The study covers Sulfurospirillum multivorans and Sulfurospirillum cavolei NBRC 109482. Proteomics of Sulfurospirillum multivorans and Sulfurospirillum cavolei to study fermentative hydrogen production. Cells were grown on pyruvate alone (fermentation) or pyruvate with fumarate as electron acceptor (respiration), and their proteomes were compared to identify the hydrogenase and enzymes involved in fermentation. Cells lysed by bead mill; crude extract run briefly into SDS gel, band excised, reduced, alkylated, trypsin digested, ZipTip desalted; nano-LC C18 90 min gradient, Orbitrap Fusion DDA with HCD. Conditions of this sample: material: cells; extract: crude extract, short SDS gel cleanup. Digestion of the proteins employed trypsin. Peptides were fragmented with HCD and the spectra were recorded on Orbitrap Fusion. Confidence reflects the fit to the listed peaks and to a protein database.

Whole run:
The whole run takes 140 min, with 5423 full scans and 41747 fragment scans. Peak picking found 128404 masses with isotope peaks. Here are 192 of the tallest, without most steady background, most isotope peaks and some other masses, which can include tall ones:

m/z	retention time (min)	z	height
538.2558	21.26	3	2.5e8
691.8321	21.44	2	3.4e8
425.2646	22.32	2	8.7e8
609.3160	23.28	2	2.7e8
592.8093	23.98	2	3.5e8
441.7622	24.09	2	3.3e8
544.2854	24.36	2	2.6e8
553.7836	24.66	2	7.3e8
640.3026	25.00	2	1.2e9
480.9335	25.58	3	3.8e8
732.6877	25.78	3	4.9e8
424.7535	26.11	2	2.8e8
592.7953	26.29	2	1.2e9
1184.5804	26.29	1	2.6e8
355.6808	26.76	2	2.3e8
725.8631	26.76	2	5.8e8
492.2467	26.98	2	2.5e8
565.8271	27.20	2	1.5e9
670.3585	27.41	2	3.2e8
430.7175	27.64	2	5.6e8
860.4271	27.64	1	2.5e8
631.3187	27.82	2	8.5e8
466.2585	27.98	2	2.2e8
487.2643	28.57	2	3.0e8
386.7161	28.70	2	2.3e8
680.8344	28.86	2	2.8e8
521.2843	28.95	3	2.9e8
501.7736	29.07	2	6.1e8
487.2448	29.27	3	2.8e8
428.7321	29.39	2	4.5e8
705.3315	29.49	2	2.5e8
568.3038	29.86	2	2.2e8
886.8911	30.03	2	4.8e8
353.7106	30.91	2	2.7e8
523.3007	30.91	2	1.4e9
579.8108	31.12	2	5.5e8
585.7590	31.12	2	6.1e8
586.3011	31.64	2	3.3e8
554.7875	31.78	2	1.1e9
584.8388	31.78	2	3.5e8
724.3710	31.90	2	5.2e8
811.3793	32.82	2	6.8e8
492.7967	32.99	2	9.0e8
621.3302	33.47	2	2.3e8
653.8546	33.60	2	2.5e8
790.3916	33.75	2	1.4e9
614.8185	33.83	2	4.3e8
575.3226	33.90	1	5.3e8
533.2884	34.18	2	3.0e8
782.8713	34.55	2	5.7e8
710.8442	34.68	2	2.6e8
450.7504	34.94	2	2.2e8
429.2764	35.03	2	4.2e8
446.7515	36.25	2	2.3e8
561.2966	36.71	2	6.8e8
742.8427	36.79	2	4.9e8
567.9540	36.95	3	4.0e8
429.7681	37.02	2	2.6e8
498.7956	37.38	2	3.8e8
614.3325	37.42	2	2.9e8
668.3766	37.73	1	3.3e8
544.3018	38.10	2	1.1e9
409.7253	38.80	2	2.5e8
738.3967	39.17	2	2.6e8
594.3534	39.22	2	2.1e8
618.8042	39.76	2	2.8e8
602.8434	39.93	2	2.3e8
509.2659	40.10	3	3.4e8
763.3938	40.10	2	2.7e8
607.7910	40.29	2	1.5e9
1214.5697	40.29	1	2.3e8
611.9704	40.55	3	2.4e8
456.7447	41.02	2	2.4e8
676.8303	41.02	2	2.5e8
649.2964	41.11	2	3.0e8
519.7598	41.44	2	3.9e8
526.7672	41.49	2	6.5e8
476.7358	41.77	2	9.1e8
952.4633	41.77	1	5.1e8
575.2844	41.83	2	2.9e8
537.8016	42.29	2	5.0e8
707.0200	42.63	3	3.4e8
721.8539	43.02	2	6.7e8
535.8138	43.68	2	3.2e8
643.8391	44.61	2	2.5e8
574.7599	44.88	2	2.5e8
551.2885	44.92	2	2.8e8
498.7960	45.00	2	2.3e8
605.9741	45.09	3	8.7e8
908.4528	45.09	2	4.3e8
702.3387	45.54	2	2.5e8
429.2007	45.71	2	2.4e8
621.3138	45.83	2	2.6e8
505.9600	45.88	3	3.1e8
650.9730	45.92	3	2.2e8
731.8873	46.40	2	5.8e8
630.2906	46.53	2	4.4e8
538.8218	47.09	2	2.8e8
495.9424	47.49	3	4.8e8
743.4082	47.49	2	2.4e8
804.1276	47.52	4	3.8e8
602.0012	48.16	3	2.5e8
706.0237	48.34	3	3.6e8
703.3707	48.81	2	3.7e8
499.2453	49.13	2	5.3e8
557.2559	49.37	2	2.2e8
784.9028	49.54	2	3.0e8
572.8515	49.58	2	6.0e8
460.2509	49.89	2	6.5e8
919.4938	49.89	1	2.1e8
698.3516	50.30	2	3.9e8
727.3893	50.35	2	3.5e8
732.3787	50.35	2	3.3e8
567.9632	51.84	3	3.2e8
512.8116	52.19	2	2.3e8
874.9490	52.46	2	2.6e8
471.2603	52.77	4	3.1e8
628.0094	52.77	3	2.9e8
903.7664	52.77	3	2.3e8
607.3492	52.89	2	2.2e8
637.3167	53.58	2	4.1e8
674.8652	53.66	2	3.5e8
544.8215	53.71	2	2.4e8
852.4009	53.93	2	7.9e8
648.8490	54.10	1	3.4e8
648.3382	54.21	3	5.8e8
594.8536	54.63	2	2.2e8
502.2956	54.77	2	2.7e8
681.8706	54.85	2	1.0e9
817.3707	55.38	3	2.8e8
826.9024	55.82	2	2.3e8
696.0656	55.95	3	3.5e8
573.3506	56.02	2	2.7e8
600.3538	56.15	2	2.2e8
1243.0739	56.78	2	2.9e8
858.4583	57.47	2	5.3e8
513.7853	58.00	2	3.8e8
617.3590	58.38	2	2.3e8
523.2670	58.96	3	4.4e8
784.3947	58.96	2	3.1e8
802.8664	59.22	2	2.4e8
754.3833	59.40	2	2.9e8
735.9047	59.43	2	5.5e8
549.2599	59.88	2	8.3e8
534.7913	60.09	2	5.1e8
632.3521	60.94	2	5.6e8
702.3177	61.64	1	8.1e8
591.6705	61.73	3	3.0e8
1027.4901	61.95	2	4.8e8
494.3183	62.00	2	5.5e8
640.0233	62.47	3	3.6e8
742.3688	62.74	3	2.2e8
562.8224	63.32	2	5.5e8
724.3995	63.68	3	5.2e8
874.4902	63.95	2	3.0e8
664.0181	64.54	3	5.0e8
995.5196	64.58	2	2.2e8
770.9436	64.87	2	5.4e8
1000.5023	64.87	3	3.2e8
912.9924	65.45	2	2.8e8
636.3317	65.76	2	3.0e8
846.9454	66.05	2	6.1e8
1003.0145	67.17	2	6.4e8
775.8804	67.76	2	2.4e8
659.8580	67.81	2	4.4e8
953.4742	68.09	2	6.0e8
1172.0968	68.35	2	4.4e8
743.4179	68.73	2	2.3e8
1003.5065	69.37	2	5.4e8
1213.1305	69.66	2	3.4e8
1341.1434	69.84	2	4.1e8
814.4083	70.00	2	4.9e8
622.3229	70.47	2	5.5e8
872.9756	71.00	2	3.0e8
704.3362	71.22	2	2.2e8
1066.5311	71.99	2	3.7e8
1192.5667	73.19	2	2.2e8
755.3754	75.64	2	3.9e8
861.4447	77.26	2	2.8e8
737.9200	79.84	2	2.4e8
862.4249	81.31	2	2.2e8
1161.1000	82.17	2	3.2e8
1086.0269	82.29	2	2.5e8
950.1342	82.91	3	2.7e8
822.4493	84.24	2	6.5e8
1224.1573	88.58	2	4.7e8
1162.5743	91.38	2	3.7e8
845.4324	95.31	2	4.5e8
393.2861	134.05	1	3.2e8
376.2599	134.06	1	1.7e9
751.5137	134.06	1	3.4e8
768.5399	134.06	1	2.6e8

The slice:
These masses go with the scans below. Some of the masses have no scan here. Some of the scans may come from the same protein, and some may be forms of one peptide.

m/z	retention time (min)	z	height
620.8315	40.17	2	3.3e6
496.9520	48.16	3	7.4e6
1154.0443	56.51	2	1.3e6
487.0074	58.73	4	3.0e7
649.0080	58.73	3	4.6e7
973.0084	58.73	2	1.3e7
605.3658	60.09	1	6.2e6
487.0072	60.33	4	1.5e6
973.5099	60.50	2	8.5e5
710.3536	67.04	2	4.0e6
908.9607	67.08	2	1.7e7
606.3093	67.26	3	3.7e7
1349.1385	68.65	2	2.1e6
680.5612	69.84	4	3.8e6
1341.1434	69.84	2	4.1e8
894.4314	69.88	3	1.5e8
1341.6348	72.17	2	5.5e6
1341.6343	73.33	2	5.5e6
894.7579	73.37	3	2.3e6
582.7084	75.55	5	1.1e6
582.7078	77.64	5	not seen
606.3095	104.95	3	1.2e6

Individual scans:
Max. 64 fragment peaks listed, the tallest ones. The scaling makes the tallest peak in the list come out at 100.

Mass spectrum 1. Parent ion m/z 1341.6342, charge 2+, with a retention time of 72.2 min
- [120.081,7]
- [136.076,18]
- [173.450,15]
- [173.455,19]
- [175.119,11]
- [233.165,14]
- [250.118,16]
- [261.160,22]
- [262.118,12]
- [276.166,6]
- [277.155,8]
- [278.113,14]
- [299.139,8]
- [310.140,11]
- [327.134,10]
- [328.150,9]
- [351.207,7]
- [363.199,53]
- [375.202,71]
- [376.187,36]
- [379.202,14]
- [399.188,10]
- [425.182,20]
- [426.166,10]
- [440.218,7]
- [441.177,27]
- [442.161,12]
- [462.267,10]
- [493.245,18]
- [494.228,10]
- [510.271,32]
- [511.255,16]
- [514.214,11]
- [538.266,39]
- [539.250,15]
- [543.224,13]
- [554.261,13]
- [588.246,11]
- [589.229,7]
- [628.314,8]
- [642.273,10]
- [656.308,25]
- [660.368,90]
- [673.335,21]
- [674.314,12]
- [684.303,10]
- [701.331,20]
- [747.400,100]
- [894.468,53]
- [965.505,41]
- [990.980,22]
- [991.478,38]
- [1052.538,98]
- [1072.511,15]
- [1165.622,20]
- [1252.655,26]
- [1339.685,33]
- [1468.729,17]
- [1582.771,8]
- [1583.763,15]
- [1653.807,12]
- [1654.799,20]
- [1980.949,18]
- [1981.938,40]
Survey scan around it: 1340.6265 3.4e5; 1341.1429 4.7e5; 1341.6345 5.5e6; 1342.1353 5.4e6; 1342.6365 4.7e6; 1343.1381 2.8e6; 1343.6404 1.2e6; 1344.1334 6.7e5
Best candidate: LFNYYPTEAN[+0.9840]ESSISAFSPTVSTR (moderate) or LFNYYPTEANESSISAFSPTVSTR selected as M+1 (very low) or LFN[+0.9840]YYPTEANESSISAFSPTVSTR (very low)
From: Heat shock protein Hsp20 (SMUL_0547, A0AA86AL32)
Peaks accounted for under the best match: {"imm F": 120.08, "imm Y": 136.08, "y1": 175.12, "a2": 233.17, "internal-NY-28": 250.12, "b2": 261.16, "internal-FN": 262.12, "y2": 276.17, "internal-NY": 278.11, "internal-YY-28": 299.14, "internal-PTE-18": 310.14, "internal-YY": 327.13, "internal-PTE": 328.15, "y3": 363.20, "b3": 375.20, "internal-PTEA": 399.19, "internal-FNY": 425.18, "internal-NYY": 441.18, "y4": 462.27, "a4": 510.27, "internal-PTEAN[+0.9840]": 514.21, "b4": 538.27, "internal-FNYY": 588.25, "y6": 660.37, "a5": 673.34, "b5-17": 684.30, "b5": 701.33, "y7": 747.40, "y8": 894.47, "y9": 965.51, "y19^2": 991.48, "y10": 1052.54, "y11": 1165.62, "y12": 1252.66, "y13": 1339.69, "y14": 1468.73, "y15": 1583.76, "y16": 1654.80, "y19": 1981.94}

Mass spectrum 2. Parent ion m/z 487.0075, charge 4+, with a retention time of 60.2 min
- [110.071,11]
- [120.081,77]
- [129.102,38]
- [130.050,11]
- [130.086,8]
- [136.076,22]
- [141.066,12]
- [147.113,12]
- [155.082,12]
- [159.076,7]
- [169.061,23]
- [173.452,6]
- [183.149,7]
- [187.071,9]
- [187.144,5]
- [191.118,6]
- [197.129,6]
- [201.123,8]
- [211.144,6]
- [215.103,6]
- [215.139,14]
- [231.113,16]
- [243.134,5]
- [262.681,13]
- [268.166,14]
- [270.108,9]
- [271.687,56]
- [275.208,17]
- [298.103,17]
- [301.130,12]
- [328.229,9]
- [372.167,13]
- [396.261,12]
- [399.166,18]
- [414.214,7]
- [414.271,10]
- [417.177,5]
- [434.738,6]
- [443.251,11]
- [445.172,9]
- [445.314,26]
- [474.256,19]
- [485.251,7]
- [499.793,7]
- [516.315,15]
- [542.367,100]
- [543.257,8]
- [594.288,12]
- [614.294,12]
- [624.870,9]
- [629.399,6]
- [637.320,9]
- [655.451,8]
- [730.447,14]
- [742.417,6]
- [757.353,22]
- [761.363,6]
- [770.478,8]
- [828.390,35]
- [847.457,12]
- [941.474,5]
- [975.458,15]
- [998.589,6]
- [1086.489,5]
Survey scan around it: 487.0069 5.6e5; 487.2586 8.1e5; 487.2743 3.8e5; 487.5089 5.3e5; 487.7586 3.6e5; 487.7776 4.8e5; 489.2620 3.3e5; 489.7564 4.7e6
Best candidate: EGEFAYHIEVDLPGIKK (very high)
From: Heat shock protein Hsp20 (SMUL_0547, A0AA86AL32)
Peaks accounted for: {"imm H": 110.07, "imm F": 120.08, "y1-18": 129.10, "y1-17": 130.09, "imm Y": 136.08, "y1": 147.11, "internal-PG": 155.08, "a2": 159.08, "b2-18": 169.06, "internal-LP-28": 183.15, "b2": 187.07, "internal-LP": 211.14, "internal-VD": 215.10, "internal-IE-28": 215.14, "internal-IE": 243.13, "internal-LPG": 268.17, "y5^2": 271.69, "y2": 275.21, "b3-18": 298.10, "internal-YH": 301.13, "y6^2": 328.23, "internal-AYH": 372.17, "internal-PGIK": 396.26, "internal-YHI": 414.21, "b4-18": 445.17, "y4": 445.31, "internal-AYHI": 485.25, "y9^2": 499.79, "y5": 542.37, "internal-YHIE": 543.26, "y11^2": 624.87, "y6": 655.45, "y7": 770.48, "y9": 998.59}

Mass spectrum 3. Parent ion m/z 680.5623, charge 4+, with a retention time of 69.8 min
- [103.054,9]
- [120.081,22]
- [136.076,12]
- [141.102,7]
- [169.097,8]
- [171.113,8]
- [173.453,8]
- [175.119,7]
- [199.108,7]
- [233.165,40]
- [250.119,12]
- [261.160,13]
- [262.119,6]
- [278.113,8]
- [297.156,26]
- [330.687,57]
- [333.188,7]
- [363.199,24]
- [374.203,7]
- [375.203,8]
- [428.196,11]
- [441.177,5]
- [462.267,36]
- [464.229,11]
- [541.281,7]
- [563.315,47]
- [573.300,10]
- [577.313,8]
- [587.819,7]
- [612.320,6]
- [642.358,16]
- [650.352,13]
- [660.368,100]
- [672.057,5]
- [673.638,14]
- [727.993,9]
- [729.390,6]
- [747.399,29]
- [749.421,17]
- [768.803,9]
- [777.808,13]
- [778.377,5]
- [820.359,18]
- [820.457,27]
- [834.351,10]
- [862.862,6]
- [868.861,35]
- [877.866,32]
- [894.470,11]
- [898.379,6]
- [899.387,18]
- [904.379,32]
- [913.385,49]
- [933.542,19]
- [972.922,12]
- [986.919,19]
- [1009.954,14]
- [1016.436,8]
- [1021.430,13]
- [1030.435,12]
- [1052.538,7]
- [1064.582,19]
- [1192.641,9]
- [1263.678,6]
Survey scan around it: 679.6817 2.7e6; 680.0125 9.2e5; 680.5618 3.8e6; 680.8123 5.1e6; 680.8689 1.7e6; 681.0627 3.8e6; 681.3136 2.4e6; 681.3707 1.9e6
Best candidate: LFNYYPTEANESSISAFSPTVSTR with a calcium ion in place of two protons (+37.947 Da) (unlocalised) (low)
From: Heat shock protein Hsp20 (SMUL_0547, A0AA86AL32), if the peptide is right
Peaks accounted for: {"imm F": 120.08, "imm Y": 136.08, "internal-PT-28": 171.11, "y1": 175.12, "internal-PT": 199.11, "a2": 233.17, "internal-NY-28": 250.12, "b2": 261.16, "internal-FN": 262.12, "internal-NY": 278.11, "y6^2": 330.69, "y3": 363.20, "y7^2": 374.20, "b3": 375.20, "internal-NYY": 441.18, "y4": 462.27, "y5": 563.32, "y6-18": 642.36, "y6": 660.37, "y7-18": 729.39, "y7": 747.40, "y8": 894.47, "y19^2": 1009.95, "y10": 1052.54}

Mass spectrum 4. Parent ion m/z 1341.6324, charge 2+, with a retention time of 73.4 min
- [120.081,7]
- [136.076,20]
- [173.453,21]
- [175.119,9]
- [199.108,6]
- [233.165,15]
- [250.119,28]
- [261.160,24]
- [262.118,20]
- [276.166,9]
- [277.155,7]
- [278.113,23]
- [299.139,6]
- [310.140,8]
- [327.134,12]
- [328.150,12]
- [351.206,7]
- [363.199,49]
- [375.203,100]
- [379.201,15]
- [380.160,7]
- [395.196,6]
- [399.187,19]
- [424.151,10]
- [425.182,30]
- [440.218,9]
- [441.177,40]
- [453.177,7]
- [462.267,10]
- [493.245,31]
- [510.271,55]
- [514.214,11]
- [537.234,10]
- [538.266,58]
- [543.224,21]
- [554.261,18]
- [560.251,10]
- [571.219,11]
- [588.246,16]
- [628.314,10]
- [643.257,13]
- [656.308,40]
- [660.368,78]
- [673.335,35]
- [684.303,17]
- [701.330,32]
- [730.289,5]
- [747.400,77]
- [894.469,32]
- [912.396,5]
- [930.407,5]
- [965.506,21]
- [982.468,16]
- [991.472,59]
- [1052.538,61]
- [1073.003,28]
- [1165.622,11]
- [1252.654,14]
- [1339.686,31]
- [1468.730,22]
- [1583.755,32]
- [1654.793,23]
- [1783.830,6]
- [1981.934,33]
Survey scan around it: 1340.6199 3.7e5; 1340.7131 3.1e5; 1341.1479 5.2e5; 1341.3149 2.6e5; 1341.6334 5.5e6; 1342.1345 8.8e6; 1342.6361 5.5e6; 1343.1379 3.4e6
Best candidate: LFNYYPTEAN[+0.9840]ESSISAFSPTVSTR (very high)
From: Heat shock protein Hsp20 (SMUL_0547, A0AA86AL32)
Peaks accounted for: {"imm F": 120.08, "imm Y": 136.08, "y1": 175.12, "internal-PT": 199.11, "a2": 233.17, "internal-NY-28": 250.12, "b2": 261.16, "internal-FN": 262.12, "y2": 276.17, "internal-NY": 278.11, "internal-YY-28": 299.14, "internal-PTE-18": 310.14, "internal-YY": 327.13, "internal-PTE": 328.15, "y3": 363.20, "b3": 375.20, "internal-PTEA": 399.19, "internal-FNY": 425.18, "internal-NYY": 441.18, "y4": 462.27, "a4": 510.27, "internal-PTEAN[+0.9840]": 514.21, "b4": 538.27, "internal-FNYY": 588.25, "internal-PTEAN[+0.9840]E": 643.26, "y6": 660.37, "a5": 673.34, "b5-17": 684.30, "b5": 701.33, "y7": 747.40, "y8": 894.47, "y9": 965.51, "y19-18^2": 982.47, "y19^2": 991.47, "y10": 1052.54, "y20^2": 1073.00, "y11": 1165.62, "y12": 1252.65, "y13": 1339.69, "y14": 1468.73, "y15": 1583.76, "y16": 1654.79, "y17": 1783.83, "y19": 1981.93}

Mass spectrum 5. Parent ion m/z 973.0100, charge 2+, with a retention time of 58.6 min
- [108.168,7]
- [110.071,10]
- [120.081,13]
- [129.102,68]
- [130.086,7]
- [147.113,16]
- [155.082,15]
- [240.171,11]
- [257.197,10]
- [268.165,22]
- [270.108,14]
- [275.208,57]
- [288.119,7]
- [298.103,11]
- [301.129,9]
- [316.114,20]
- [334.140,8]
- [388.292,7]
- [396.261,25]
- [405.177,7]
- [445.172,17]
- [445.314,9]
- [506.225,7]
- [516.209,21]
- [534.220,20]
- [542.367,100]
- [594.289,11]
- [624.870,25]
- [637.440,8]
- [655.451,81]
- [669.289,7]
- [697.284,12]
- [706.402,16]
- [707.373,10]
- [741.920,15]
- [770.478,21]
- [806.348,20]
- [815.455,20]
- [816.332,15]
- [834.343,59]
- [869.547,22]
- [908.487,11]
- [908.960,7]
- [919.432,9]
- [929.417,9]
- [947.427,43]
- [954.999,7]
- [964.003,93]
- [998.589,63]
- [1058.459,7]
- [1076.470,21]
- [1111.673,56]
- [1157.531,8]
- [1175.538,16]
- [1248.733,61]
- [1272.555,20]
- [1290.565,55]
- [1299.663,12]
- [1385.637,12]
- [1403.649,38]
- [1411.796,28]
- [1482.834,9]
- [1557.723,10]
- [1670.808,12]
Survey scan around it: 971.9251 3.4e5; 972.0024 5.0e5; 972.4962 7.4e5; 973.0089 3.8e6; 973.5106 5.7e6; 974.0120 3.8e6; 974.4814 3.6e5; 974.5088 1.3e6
The same neutral mass as scan 2, at another charge, but 2 min earlier. Recurring here: scan 2's y1, y2, y4, y5, y6, y7, y9 and y11^2.
Best candidate: EGEFAYHIEVDLPGIKK (very high)
From: Heat shock protein Hsp20 (SMUL_0547, A0AA86AL32)
Peaks accounted for: {"imm H": 110.07, "imm F": 120.08, "y1-18": 129.10, "y1-17": 130.09, "y1": 147.11, "internal-PG": 155.08, "y2-18": 257.20, "internal-LPG": 268.17, "y2": 275.21, "a3": 288.12, "b3-18": 298.10, "internal-YH": 301.13, "b3": 316.11, "internal-GEF": 334.14, "y3": 388.29, "internal-PGIK": 396.26, "internal-GEFA": 405.18, "b4-18": 445.17, "y4": 445.31, "a5": 506.23, "b5-18": 516.21, "b5": 534.22, "y5": 542.37, "y11^2": 624.87, "y6": 655.45, "a6": 669.29, "b6": 697.28, "y12^2": 706.40, "y13^2": 741.92, "y7": 770.48, "a7": 806.35, "y14^2": 815.46, "b7-18": 816.33, "b7": 834.34, "y8": 869.55, "y16^2": 908.49, "a8": 919.43, "b8-18": 929.42, "b8": 947.43, "p-18^2": 964.00, "y9": 998.59, "b9-18": 1058.46, "b9": 1076.47, "y10": 1111.67, "b10-18": 1157.53, "b10": 1175.54, "y11": 1248.73, "b11-18": 1272.56, "b11": 1290.57, "b12-18": 1385.64, "b12": 1403.65, "y12": 1411.80, "y13": 1482.83, "b14": 1557.72, "b15": 1670.81}

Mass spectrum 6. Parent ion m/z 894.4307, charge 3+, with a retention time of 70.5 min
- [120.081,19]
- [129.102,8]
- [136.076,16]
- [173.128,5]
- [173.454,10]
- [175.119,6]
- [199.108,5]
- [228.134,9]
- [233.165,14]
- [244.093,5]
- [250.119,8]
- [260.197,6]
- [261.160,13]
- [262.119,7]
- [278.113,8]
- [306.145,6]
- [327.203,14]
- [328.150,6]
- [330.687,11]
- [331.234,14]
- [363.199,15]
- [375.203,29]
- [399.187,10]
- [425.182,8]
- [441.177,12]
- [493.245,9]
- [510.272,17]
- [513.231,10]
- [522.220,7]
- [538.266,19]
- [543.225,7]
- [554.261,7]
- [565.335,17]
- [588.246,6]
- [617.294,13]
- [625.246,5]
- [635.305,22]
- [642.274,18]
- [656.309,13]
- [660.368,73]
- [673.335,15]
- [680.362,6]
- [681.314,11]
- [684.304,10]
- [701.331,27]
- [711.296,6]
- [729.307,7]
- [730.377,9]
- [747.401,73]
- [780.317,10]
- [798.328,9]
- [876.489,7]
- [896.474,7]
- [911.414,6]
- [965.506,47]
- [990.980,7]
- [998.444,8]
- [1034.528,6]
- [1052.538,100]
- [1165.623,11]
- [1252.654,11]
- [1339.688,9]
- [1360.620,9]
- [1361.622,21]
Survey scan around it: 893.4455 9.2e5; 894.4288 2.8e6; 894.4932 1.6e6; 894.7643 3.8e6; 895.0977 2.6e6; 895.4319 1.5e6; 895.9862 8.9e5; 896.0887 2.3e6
Compared with scan 4, this peptide measures about 0.98 Da lighter. Shared peaks include that scan's y3, y6, y7, y9, y10, y11, y12 and y13. Moved by the same mass, divided by the ion's charge: scan 4's y19^2 to 990.98.
Best candidate: LFNYYPTEANESSISAFSPTVSTR (very high)
From: Heat shock protein Hsp20 (SMUL_0547, A0AA86AL32)
Peaks accounted for: {"imm F": 120.08, "imm Y": 136.08, "y1": 175.12, "internal-PT": 199.11, "a2": 233.17, "internal-NE": 244.09, "internal-NY-28": 250.12, "b2": 261.16, "internal-FN": 262.12, "internal-NY": 278.11, "internal-SAF": 306.15, "internal-PTE": 328.15, "y6^2": 330.69, "y3": 363.20, "b3": 375.20, "internal-PTEA": 399.19, "internal-FNY": 425.18, "internal-NYY": 441.18, "a4": 510.27, "internal-PTEAN": 513.23, "b4": 538.27, "internal-FNYY": 588.25, "internal-PTEANE": 642.27, "y6": 660.37, "a5": 673.34, "b5-17": 684.30, "b5": 701.33, "y7-17": 730.38, "y7": 747.40, "y9": 965.51, "y19^2": 990.98, "y10-18": 1034.53, "y10": 1052.54, "y11": 1165.62, "y12": 1252.65, "y13": 1339.69}

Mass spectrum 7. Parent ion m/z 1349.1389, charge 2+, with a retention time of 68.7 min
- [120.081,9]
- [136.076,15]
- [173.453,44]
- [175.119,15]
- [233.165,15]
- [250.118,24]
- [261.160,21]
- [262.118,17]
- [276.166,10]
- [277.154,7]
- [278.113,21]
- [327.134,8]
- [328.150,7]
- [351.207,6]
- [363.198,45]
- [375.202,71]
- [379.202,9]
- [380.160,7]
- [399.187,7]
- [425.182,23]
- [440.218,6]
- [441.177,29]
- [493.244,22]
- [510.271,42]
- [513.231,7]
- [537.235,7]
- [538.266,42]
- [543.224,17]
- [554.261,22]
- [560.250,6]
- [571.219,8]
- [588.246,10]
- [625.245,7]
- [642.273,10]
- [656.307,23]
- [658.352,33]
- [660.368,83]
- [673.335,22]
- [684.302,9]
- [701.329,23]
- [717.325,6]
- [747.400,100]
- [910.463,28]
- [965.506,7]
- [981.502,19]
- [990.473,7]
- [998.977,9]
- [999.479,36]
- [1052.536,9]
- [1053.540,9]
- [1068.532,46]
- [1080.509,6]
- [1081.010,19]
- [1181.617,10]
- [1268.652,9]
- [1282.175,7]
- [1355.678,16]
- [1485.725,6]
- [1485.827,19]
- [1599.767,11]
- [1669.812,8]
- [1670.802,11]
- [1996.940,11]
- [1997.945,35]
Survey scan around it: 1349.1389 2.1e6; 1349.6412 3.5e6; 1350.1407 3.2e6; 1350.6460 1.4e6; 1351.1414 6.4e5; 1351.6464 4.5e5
Best candidate: none found

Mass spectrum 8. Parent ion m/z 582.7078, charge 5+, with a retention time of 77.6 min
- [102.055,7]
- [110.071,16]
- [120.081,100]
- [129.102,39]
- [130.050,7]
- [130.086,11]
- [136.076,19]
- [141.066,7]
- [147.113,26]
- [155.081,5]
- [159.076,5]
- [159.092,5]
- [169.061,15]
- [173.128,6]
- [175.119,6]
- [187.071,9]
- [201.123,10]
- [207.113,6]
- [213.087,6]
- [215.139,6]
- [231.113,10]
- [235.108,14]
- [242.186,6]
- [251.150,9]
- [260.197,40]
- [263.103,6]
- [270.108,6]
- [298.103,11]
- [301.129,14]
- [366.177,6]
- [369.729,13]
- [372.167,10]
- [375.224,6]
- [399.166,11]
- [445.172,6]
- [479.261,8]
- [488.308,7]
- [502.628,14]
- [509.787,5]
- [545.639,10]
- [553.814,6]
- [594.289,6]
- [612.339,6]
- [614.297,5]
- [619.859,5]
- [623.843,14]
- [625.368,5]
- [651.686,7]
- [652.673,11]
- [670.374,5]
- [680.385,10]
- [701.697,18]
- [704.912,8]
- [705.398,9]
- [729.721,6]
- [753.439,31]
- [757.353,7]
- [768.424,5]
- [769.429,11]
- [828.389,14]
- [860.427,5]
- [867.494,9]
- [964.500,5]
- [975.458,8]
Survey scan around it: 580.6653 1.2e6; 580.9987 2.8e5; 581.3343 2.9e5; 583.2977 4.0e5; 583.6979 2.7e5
Best candidate: EGEFAYHIEVDLPGIKKEDIHIDLK selected as M+1 (high)
From: Heat shock protein Hsp20 (SMUL_0547, A0AA86AL32)
Peaks accounted for: {"a1": 102.06, "imm H": 110.07, "imm F": 120.08, "y1-18": 129.10, "y1-17": 130.09, "imm Y": 136.08, "y1": 147.11, "internal-PG": 155.08, "a2": 159.08, "b2-18": 169.06, "b2": 187.07, "internal-AY-28": 207.11, "internal-AY": 235.11, "y2-18": 242.19, "internal-HI": 251.15, "y2": 260.20, "b3-18": 298.10, "internal-YH": 301.13, "internal-DIH": 366.18, "y6^2": 369.73, "internal-AYH": 372.17, "y3": 375.22, "b4-18": 445.17, "internal-HIEV": 479.26, "y4": 488.31, "y13^3": 502.63, "y10^2": 619.86, "y5": 625.37, "y12^2": 704.91, "y13^2": 753.44, "y15^2": 867.49}

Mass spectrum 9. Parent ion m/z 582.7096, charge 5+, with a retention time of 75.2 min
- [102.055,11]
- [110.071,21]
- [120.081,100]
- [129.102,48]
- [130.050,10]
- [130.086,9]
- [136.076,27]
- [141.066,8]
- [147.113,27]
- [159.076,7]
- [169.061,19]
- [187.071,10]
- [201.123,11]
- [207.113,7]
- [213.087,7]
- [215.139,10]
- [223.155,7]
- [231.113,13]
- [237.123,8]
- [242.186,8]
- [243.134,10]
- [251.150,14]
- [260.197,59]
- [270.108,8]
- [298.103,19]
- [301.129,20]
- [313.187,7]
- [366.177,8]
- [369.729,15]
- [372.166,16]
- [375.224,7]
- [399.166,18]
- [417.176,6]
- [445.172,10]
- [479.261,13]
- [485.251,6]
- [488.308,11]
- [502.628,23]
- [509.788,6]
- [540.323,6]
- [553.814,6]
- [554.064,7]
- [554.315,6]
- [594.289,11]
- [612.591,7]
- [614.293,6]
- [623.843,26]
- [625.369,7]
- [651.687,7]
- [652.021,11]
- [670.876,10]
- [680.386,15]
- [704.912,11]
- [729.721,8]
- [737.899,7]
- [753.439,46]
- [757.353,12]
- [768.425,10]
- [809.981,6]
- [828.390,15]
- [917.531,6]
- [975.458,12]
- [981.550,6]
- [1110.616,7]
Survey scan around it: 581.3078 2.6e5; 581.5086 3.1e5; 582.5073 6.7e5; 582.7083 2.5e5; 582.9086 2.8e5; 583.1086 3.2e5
Best candidate: EGEFAYHIEVDLPGIKKEDIHIDLK selected as M+1 (very high)
From: Heat shock protein Hsp20 (SMUL_0547, A0AA86AL32)
Peaks accounted for: {"a1": 102.06, "imm H": 110.07, "imm F": 120.08, "y1-18": 129.10, "y1-17": 130.09, "imm Y": 136.08, "y1": 147.11, "a2": 159.08, "b2-18": 169.06, "b2": 187.07, "internal-IE-28": 215.14, "internal-HI-28": 223.16, "y2-18": 242.19, "internal-IE": 243.13, "internal-HI": 251.15, "y2": 260.20, "b3-18": 298.10, "internal-YH": 301.13, "y5^2": 313.19, "internal-DIH": 366.18, "y6^2": 369.73, "internal-AYH": 372.17, "y3": 375.22, "b4-18": 445.17, "internal-HIEV": 479.26, "internal-AYHI": 485.25, "y4": 488.31, "y13^3": 502.63, "y14^3": 540.32, "y5": 625.37, "y12^2": 704.91, "y13^2": 753.44, "y14^2": 809.98, "y17^2": 981.55, "y9": 1110.62}

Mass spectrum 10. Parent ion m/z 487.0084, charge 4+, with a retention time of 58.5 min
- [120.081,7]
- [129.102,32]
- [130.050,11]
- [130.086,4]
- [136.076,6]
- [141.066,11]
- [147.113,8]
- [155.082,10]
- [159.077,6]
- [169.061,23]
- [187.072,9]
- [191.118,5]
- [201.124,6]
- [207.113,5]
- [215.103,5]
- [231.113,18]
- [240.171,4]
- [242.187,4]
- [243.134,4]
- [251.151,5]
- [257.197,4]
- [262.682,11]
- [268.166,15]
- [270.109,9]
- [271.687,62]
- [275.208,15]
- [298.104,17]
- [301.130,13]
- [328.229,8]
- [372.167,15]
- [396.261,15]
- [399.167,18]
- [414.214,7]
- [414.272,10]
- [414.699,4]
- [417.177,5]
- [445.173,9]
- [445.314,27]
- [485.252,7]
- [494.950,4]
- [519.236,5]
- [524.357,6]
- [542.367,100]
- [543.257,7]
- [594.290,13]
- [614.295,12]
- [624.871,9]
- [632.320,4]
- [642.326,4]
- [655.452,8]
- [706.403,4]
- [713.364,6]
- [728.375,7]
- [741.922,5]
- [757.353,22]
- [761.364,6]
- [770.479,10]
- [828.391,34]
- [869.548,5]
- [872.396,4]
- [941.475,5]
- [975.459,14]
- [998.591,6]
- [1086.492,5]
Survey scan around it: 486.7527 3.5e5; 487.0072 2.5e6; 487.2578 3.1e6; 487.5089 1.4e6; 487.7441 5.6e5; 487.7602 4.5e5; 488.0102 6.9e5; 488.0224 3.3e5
Same neutral mass as scan 5, at another charge and at about the same time. Shared peaks include scan 5's y5, y6, y7, y8, y9, y11^2, y12^2 and y13^2.
Best candidate: EGEFAYHIEVDLPGIKK (very high)
From: Heat shock protein Hsp20 (SMUL_0547, A0AA86AL32)
Peaks accounted for: {"imm F": 120.08, "y1-18": 129.10, "y1-17": 130.09, "imm Y": 136.08, "y1": 147.11, "internal-PG": 155.08, "a2": 159.08, "b2-18": 169.06, "b2": 187.07, "internal-VD": 215.10, "internal-IK": 242.19, "internal-IE": 243.13, "internal-HI": 251.15, "y2-18": 257.20, "internal-LPG": 268.17, "y5^2": 271.69, "y2": 275.21, "b3-18": 298.10, "internal-YH": 301.13, "y6^2": 328.23, "internal-AYH": 372.17, "internal-PGIK": 396.26, "internal-YHI": 414.21, "b4-18": 445.17, "y4": 445.31, "internal-AYHI": 485.25, "y13^3": 494.95, "internal-FAYH": 519.24, "y5": 542.37, "internal-YHIE": 543.26, "y11^2": 624.87, "y6": 655.45, "y12^2": 706.40, "y13^2": 741.92, "y7": 770.48, "y8": 869.55, "y9": 998.59}

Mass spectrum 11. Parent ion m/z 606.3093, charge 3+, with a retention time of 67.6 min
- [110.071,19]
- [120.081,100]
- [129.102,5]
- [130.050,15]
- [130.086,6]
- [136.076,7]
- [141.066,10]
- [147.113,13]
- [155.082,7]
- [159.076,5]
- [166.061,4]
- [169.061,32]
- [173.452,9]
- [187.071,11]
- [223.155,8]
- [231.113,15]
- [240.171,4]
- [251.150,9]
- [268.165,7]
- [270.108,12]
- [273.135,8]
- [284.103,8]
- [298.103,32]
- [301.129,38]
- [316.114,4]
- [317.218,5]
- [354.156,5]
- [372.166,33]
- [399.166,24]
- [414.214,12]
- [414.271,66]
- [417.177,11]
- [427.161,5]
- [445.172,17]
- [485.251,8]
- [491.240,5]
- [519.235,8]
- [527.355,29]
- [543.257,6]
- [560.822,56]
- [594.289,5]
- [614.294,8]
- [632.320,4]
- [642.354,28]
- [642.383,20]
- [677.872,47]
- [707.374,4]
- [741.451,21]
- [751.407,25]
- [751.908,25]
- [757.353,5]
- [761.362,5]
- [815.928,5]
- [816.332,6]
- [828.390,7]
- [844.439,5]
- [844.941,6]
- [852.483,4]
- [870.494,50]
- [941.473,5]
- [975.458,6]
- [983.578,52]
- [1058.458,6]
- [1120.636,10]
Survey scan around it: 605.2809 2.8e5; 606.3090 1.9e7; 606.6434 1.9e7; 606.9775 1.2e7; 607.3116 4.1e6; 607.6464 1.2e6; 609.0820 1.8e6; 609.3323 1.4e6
Against scan 2, this peptide measures about 128.09 Da lighter. Recurring here: that scan's b2 and y1. Shifted by that mass: that scan's y4 to 317.22 (y3 here), y5 to 414.27 (y4 here), y6 to 527.36 (y5 here), y7 to 642.38 (y6 here), y9 to 870.49 (y8 here).
Best candidate: EGEFAYHIEVDLPGIK (very high)
From: Heat shock protein Hsp20 (SMUL_0547, A0AA86AL32)
Peaks accounted for: {"imm H": 110.07, "imm F": 120.08, "y1-18": 129.10, "y1-17": 130.09, "imm Y": 136.08, "y1": 147.11, "internal-PG": 155.08, "a2": 159.08, "b2-18": 169.06, "b2": 187.07, "internal-HI-28": 223.16, "internal-HI": 251.15, "internal-LPG": 268.17, "internal-YH-28": 273.14, "b3-18": 298.10, "internal-YH": 301.13, "b3": 316.11, "y3": 317.22, "internal-AYH": 372.17, "internal-YHI": 414.21, "y4": 414.27, "b4-18": 445.17, "internal-AYHI": 485.25, "internal-FAYH": 519.24, "y5": 527.36, "internal-YHIE": 543.26, "y10^2": 560.82, "y11^2": 642.35, "y6": 642.38, "y12^2": 677.87, "y7": 741.45, "y13^2": 751.41, "y13^2 M+1": 751.91, "y14^2": 815.93, "b7-18": 816.33, "y15^2": 844.44, "y15^2 M+1": 844.94, "y8-18": 852.48, "y8": 870.49, "y9": 983.58, "b9-18": 1058.46, "y10": 1120.64}

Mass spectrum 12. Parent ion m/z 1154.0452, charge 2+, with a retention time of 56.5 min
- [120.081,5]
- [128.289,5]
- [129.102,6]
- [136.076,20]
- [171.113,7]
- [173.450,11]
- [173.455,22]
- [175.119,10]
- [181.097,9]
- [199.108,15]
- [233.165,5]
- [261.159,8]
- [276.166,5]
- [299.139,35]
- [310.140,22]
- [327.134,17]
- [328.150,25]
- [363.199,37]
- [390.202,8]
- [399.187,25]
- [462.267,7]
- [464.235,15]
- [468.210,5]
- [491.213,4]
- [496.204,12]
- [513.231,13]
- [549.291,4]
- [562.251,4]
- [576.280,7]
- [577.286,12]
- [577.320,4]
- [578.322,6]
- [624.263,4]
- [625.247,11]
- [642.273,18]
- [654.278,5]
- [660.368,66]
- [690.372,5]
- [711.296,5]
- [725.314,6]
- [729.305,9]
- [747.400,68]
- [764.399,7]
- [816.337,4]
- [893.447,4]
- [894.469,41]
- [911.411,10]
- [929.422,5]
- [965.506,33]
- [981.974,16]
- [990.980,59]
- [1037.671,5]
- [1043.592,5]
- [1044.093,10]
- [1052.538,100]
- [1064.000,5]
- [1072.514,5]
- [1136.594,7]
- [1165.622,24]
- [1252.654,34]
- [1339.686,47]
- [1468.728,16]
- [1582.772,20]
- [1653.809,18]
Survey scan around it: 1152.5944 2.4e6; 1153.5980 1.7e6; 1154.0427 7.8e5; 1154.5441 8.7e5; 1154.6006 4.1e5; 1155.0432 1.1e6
Against scan 6, this peptide measures about 374.19 Da lighter. Recurring here: scan 6's y6, y7, y9, y10, y11, y12, y13 and y19^2. Moved by the same mass: scan 6's b5 to 327.13 (b2 here).
Best candidate: YYPTEANESSISAFSPTVSTR (very high)
From: Heat shock protein Hsp20 (SMUL_0547, A0AA86AL32)
Peaks accounted for: {"imm F": 120.08, "imm Y": 136.08, "internal-PT-28": 171.11, "y1": 175.12, "internal-PT-18": 181.10, "internal-PT": 199.11, "y2": 276.17, "a2": 299.14, "internal-PTE-18": 310.14, "b2": 327.13, "internal-PTE": 328.15, "y3": 363.20, "internal-PTEA": 399.19, "y4": 462.27, "internal-YPTE": 491.21, "internal-PTEAN": 513.23, "internal-PTEANE": 642.27, "b5": 654.28, "y6": 660.37, "b6": 725.31, "y7": 747.40, "y8": 894.47, "y9": 965.51, "y19-18^2": 981.97, "y19^2": 990.98, "y10": 1052.54, "y20-17^2": 1064.00, "y20^2": 1072.51, "y11": 1165.62, "y12": 1252.65, "y13": 1339.69, "y14": 1468.73, "y15": 1582.77, "y16": 1653.81}

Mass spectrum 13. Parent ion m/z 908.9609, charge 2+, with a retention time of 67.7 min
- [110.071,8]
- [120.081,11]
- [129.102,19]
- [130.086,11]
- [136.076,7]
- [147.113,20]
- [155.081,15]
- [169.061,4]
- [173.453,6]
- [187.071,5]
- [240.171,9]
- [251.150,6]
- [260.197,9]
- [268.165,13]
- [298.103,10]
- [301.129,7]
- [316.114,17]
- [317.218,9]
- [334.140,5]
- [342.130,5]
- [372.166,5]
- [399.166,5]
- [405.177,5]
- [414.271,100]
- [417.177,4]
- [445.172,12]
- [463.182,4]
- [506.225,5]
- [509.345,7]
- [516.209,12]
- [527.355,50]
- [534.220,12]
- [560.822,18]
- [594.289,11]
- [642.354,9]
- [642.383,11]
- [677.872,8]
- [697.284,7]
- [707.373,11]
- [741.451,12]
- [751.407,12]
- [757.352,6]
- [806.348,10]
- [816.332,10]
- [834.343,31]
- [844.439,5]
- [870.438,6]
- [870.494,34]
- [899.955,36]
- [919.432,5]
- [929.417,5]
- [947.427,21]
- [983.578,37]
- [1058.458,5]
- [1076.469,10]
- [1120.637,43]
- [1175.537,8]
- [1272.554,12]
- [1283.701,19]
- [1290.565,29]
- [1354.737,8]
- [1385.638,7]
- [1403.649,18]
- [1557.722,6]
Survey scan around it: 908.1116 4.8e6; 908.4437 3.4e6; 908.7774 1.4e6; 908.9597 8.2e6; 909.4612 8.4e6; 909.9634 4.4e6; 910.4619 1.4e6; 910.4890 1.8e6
Same neutral mass as scan 11, in a different charge state and at about the same time. The peaks in common include scan 11's y8, y9, y10, y10^2, y11^2, y12^2, y13^2 and y15^2.
Best candidate: EGEFAYHIEVDLPGIK (very high)
From: Heat shock protein Hsp20 (SMUL_0547, A0AA86AL32)
Peaks accounted for: {"imm H": 110.07, "imm F": 120.08, "y1-18": 129.10, "y1-17": 130.09, "imm Y": 136.08, "y1": 147.11, "internal-PG": 155.08, "b2-18": 169.06, "b2": 187.07, "internal-HI": 251.15, "y2": 260.20, "internal-LPG": 268.17, "b3-18": 298.10, "internal-YH": 301.13, "b3": 316.11, "y3": 317.22, "internal-GEF": 334.14, "internal-AYH": 372.17, "internal-GEFA": 405.18, "y4": 414.27, "b4-18": 445.17, "b4": 463.18, "a5": 506.23, "b5-18": 516.21, "y5": 527.36, "b5": 534.22, "y10^2": 560.82, "y11^2": 642.35, "y6": 642.38, "y12^2": 677.87, "b6": 697.28, "y7": 741.45, "y13^2": 751.41, "a7": 806.35, "b7-18": 816.33, "b7": 834.34, "y15^2": 844.44, "y8": 870.49, "p-18^2": 899.96, "a8": 919.43, "b8-18": 929.42, "b8": 947.43, "y9": 983.58, "b9-18": 1058.46, "b9": 1076.47, "y10": 1120.64, "b10": 1175.54, "b11-18": 1272.55, "y11": 1283.70, "b11": 1290.57, "y12": 1354.74, "b12-18": 1385.64, "b12": 1403.65, "b14": 1557.72}

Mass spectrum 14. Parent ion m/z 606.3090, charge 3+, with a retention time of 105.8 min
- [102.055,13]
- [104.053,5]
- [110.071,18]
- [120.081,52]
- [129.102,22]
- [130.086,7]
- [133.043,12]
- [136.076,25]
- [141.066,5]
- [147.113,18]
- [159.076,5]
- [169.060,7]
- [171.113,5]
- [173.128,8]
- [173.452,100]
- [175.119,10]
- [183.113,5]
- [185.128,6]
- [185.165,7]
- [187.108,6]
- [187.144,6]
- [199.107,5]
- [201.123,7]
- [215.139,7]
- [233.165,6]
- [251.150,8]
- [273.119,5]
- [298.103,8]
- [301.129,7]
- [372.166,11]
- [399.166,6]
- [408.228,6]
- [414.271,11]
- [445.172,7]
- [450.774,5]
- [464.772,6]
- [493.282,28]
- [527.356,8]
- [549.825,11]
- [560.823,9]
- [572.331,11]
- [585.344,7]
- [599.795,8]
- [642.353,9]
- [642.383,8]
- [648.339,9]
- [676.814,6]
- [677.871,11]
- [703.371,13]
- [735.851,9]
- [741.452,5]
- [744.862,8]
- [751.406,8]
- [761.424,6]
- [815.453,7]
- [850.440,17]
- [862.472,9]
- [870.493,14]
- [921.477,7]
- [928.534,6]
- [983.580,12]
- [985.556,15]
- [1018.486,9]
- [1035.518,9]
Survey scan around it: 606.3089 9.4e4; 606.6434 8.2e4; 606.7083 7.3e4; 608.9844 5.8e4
Same precursor as scan 11, but 38 min later. Recurring here: scan 11's y6, y7, y8, y9, y10^2, y11^2, y12^2 and y13^2.
Best candidate: EGEFAYHIEVDLPGIK (very high)
From: Heat shock protein Hsp20 (SMUL_0547, A0AA86AL32)
Peaks accounted for: {"a1": 102.06, "imm H": 110.07, "imm F": 120.08, "y1-18": 129.10, "y1-17": 130.09, "imm Y": 136.08, "y1": 147.11, "a2": 159.08, "b2-18": 169.06, "b3-18": 298.10, "internal-AYH": 372.17, "y4": 414.27, "b4-18": 445.17, "y5": 527.36, "y10^2": 560.82, "y11^2": 642.35, "y6": 642.38, "y12^2": 677.87, "y7": 741.45, "y13^2": 751.41, "y8": 870.49, "y9": 983.58}

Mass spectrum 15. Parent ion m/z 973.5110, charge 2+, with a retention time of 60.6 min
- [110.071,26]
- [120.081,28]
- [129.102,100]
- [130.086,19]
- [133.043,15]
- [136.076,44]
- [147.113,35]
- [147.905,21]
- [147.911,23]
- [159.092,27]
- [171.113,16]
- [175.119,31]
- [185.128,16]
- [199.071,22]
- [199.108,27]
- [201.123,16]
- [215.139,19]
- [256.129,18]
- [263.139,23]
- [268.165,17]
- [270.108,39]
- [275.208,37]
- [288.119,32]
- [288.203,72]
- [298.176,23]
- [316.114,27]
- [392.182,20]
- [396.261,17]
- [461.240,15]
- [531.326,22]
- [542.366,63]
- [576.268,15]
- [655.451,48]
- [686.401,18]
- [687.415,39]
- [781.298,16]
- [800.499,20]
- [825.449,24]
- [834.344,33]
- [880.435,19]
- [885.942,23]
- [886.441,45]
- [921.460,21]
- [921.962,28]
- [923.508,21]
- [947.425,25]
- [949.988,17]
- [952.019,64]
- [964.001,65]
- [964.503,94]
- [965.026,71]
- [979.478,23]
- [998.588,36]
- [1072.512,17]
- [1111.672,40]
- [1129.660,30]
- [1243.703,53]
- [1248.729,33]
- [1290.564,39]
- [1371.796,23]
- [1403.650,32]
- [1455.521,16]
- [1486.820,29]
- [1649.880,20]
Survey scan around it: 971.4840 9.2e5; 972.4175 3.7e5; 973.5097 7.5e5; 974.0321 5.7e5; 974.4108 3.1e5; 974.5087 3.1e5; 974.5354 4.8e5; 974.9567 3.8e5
Best candidate: EGEFAYHIEVDLPGIKK selected as M+1 (very high)
From: Heat shock protein Hsp20 (SMUL_0547, A0AA86AL32)
Peaks accounted for: {"imm H": 110.07, "imm F": 120.08, "y1-18": 129.10, "y1-17": 130.09, "imm Y": 136.08, "y1": 147.11, "internal-LPG": 268.17, "y2": 275.21, "a3": 288.12, "b3": 316.11, "internal-PGIK": 396.26, "y5": 542.37, "y6": 655.45, "b7": 834.34, "b8": 947.43, "p-18^2": 964.00, "p-17^2": 964.50, "y9": 998.59, "y10": 1111.67, "y11": 1248.73, "b11": 1290.56, "b12": 1403.65}

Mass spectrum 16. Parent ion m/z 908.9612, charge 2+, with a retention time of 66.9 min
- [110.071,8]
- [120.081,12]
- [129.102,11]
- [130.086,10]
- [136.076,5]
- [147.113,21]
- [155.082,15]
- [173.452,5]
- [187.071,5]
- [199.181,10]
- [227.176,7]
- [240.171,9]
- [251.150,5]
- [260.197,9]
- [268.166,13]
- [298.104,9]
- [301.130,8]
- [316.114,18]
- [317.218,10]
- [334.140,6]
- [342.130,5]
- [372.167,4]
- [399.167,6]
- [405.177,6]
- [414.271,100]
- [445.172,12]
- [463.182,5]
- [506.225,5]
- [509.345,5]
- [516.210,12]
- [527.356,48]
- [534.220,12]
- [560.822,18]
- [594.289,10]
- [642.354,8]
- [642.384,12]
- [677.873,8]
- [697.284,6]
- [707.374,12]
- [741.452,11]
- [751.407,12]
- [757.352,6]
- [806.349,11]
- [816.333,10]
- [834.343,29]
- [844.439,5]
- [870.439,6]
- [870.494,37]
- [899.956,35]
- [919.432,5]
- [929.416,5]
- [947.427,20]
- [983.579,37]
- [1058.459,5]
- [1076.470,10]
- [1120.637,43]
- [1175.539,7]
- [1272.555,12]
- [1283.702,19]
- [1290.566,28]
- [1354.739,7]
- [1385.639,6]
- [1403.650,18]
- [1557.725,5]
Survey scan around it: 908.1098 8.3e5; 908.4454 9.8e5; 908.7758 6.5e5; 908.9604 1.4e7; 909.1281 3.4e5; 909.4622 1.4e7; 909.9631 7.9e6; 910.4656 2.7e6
Same precursor as scan 13. Shared peaks include that scan's y10, y10^2, y11, y11^2, y12, y12^2, y13^2 and y15^2.
Best candidate: EGEFAYHIEVDLPGIK (very high)
From: Heat shock protein Hsp20 (SMUL_0547, A0AA86AL32)
Peaks accounted for: {"imm H": 110.07, "imm F": 120.08, "y1-18": 129.10, "y1-17": 130.09, "imm Y": 136.08, "y1": 147.11, "internal-PG": 155.08, "b2": 187.07, "internal-HI": 251.15, "y2": 260.20, "internal-LPG": 268.17, "b3-18": 298.10, "internal-YH": 301.13, "b3": 316.11, "y3": 317.22, "internal-GEF": 334.14, "internal-AYH": 372.17, "internal-GEFA": 405.18, "y4": 414.27, "b4-18": 445.17, "b4": 463.18, "a5": 506.23, "b5-18": 516.21, "y5": 527.36, "b5": 534.22, "y10^2": 560.82, "y11^2": 642.35, "y6": 642.38, "y12^2": 677.87, "b6": 697.28, "y7": 741.45, "y13^2": 751.41, "a7": 806.35, "b7-18": 816.33, "b7": 834.34, "y15^2": 844.44, "y8": 870.49, "p-18^2": 899.96, "a8": 919.43, "b8-18": 929.42, "b8": 947.43, "y9": 983.58, "b9-18": 1058.46, "b9": 1076.47, "y10": 1120.64, "b10": 1175.54, "b11-18": 1272.56, "y11": 1283.70, "b11": 1290.57, "y12": 1354.74, "b12-18": 1385.64, "b12": 1403.65, "b14": 1557.73}

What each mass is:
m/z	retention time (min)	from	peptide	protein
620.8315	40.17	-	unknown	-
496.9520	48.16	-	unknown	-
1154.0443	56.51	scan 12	YYPTEANESSISAFSPTVSTR	Heat shock protein Hsp20 (A0AA86AL32)
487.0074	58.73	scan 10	EGEFAYHIEVDLPGIKK	Heat shock protein Hsp20 (A0AA86AL32)
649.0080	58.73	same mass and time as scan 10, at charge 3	EGEFAYHIEVDLPGIKK	Heat shock protein Hsp20 (A0AA86AL32)
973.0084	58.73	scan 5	EGEFAYHIEVDLPGIKK	Heat shock protein Hsp20 (A0AA86AL32)
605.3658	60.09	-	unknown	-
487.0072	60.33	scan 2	EGEFAYHIEVDLPGIKK	Heat shock protein Hsp20 (A0AA86AL32)
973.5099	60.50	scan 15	EGEFAYHIEVDLPGIKK selected as M+1	Heat shock protein Hsp20 (A0AA86AL32)
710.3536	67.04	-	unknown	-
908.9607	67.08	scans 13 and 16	EGEFAYHIEVDLPGIK	Heat shock protein Hsp20 (A0AA86AL32)
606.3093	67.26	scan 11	EGEFAYHIEVDLPGIK	Heat shock protein Hsp20 (A0AA86AL32)
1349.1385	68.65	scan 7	unknown	-
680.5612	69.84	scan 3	LFNYYPTEANESSISAFSPTVSTR and a calcium ion in place of two protons (+37.947 Da), position not fixed by the fragments (only a guess)	Heat shock protein Hsp20 (A0AA86AL32), if the peptide is right
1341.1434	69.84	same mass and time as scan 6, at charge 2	LFNYYPTEANESSISAFSPTVSTR	Heat shock protein Hsp20 (A0AA86AL32)
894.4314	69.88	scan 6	LFNYYPTEANESSISAFSPTVSTR	Heat shock protein Hsp20 (A0AA86AL32)
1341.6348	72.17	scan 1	LFNYYPTEAN[+0.9840]ESSISAFSPTVSTR (modification uncertain)	Heat shock protein Hsp20 (A0AA86AL32)
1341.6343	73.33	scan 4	LFNYYPTEAN[+0.9840]ESSISAFSPTVSTR	Heat shock protein Hsp20 (A0AA86AL32)
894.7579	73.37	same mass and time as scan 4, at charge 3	LFNYYPTEAN[+0.9840]ESSISAFSPTVSTR	Heat shock protein Hsp20 (A0AA86AL32)
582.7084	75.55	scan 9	EGEFAYHIEVDLPGIKKEDIHIDLK selected as M+1	Heat shock protein Hsp20 (A0AA86AL32)
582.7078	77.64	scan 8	EGEFAYHIEVDLPGIKKEDIHIDLK selected as M+1	Heat shock protein Hsp20 (A0AA86AL32)
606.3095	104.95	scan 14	EGEFAYHIEVDLPGIK	Heat shock protein Hsp20 (A0AA86AL32)

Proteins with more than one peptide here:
- Scans 1, 2, 4, 5, 6, 8, 9, 10, 11, 12, 13, 14, 15 and 16: 5 peptides of Heat shock protein Hsp20 (SMUL_0547, A0AA86AL32). These scans cover residues 19-67 of its 142 residues. Scan 3 may belong here too.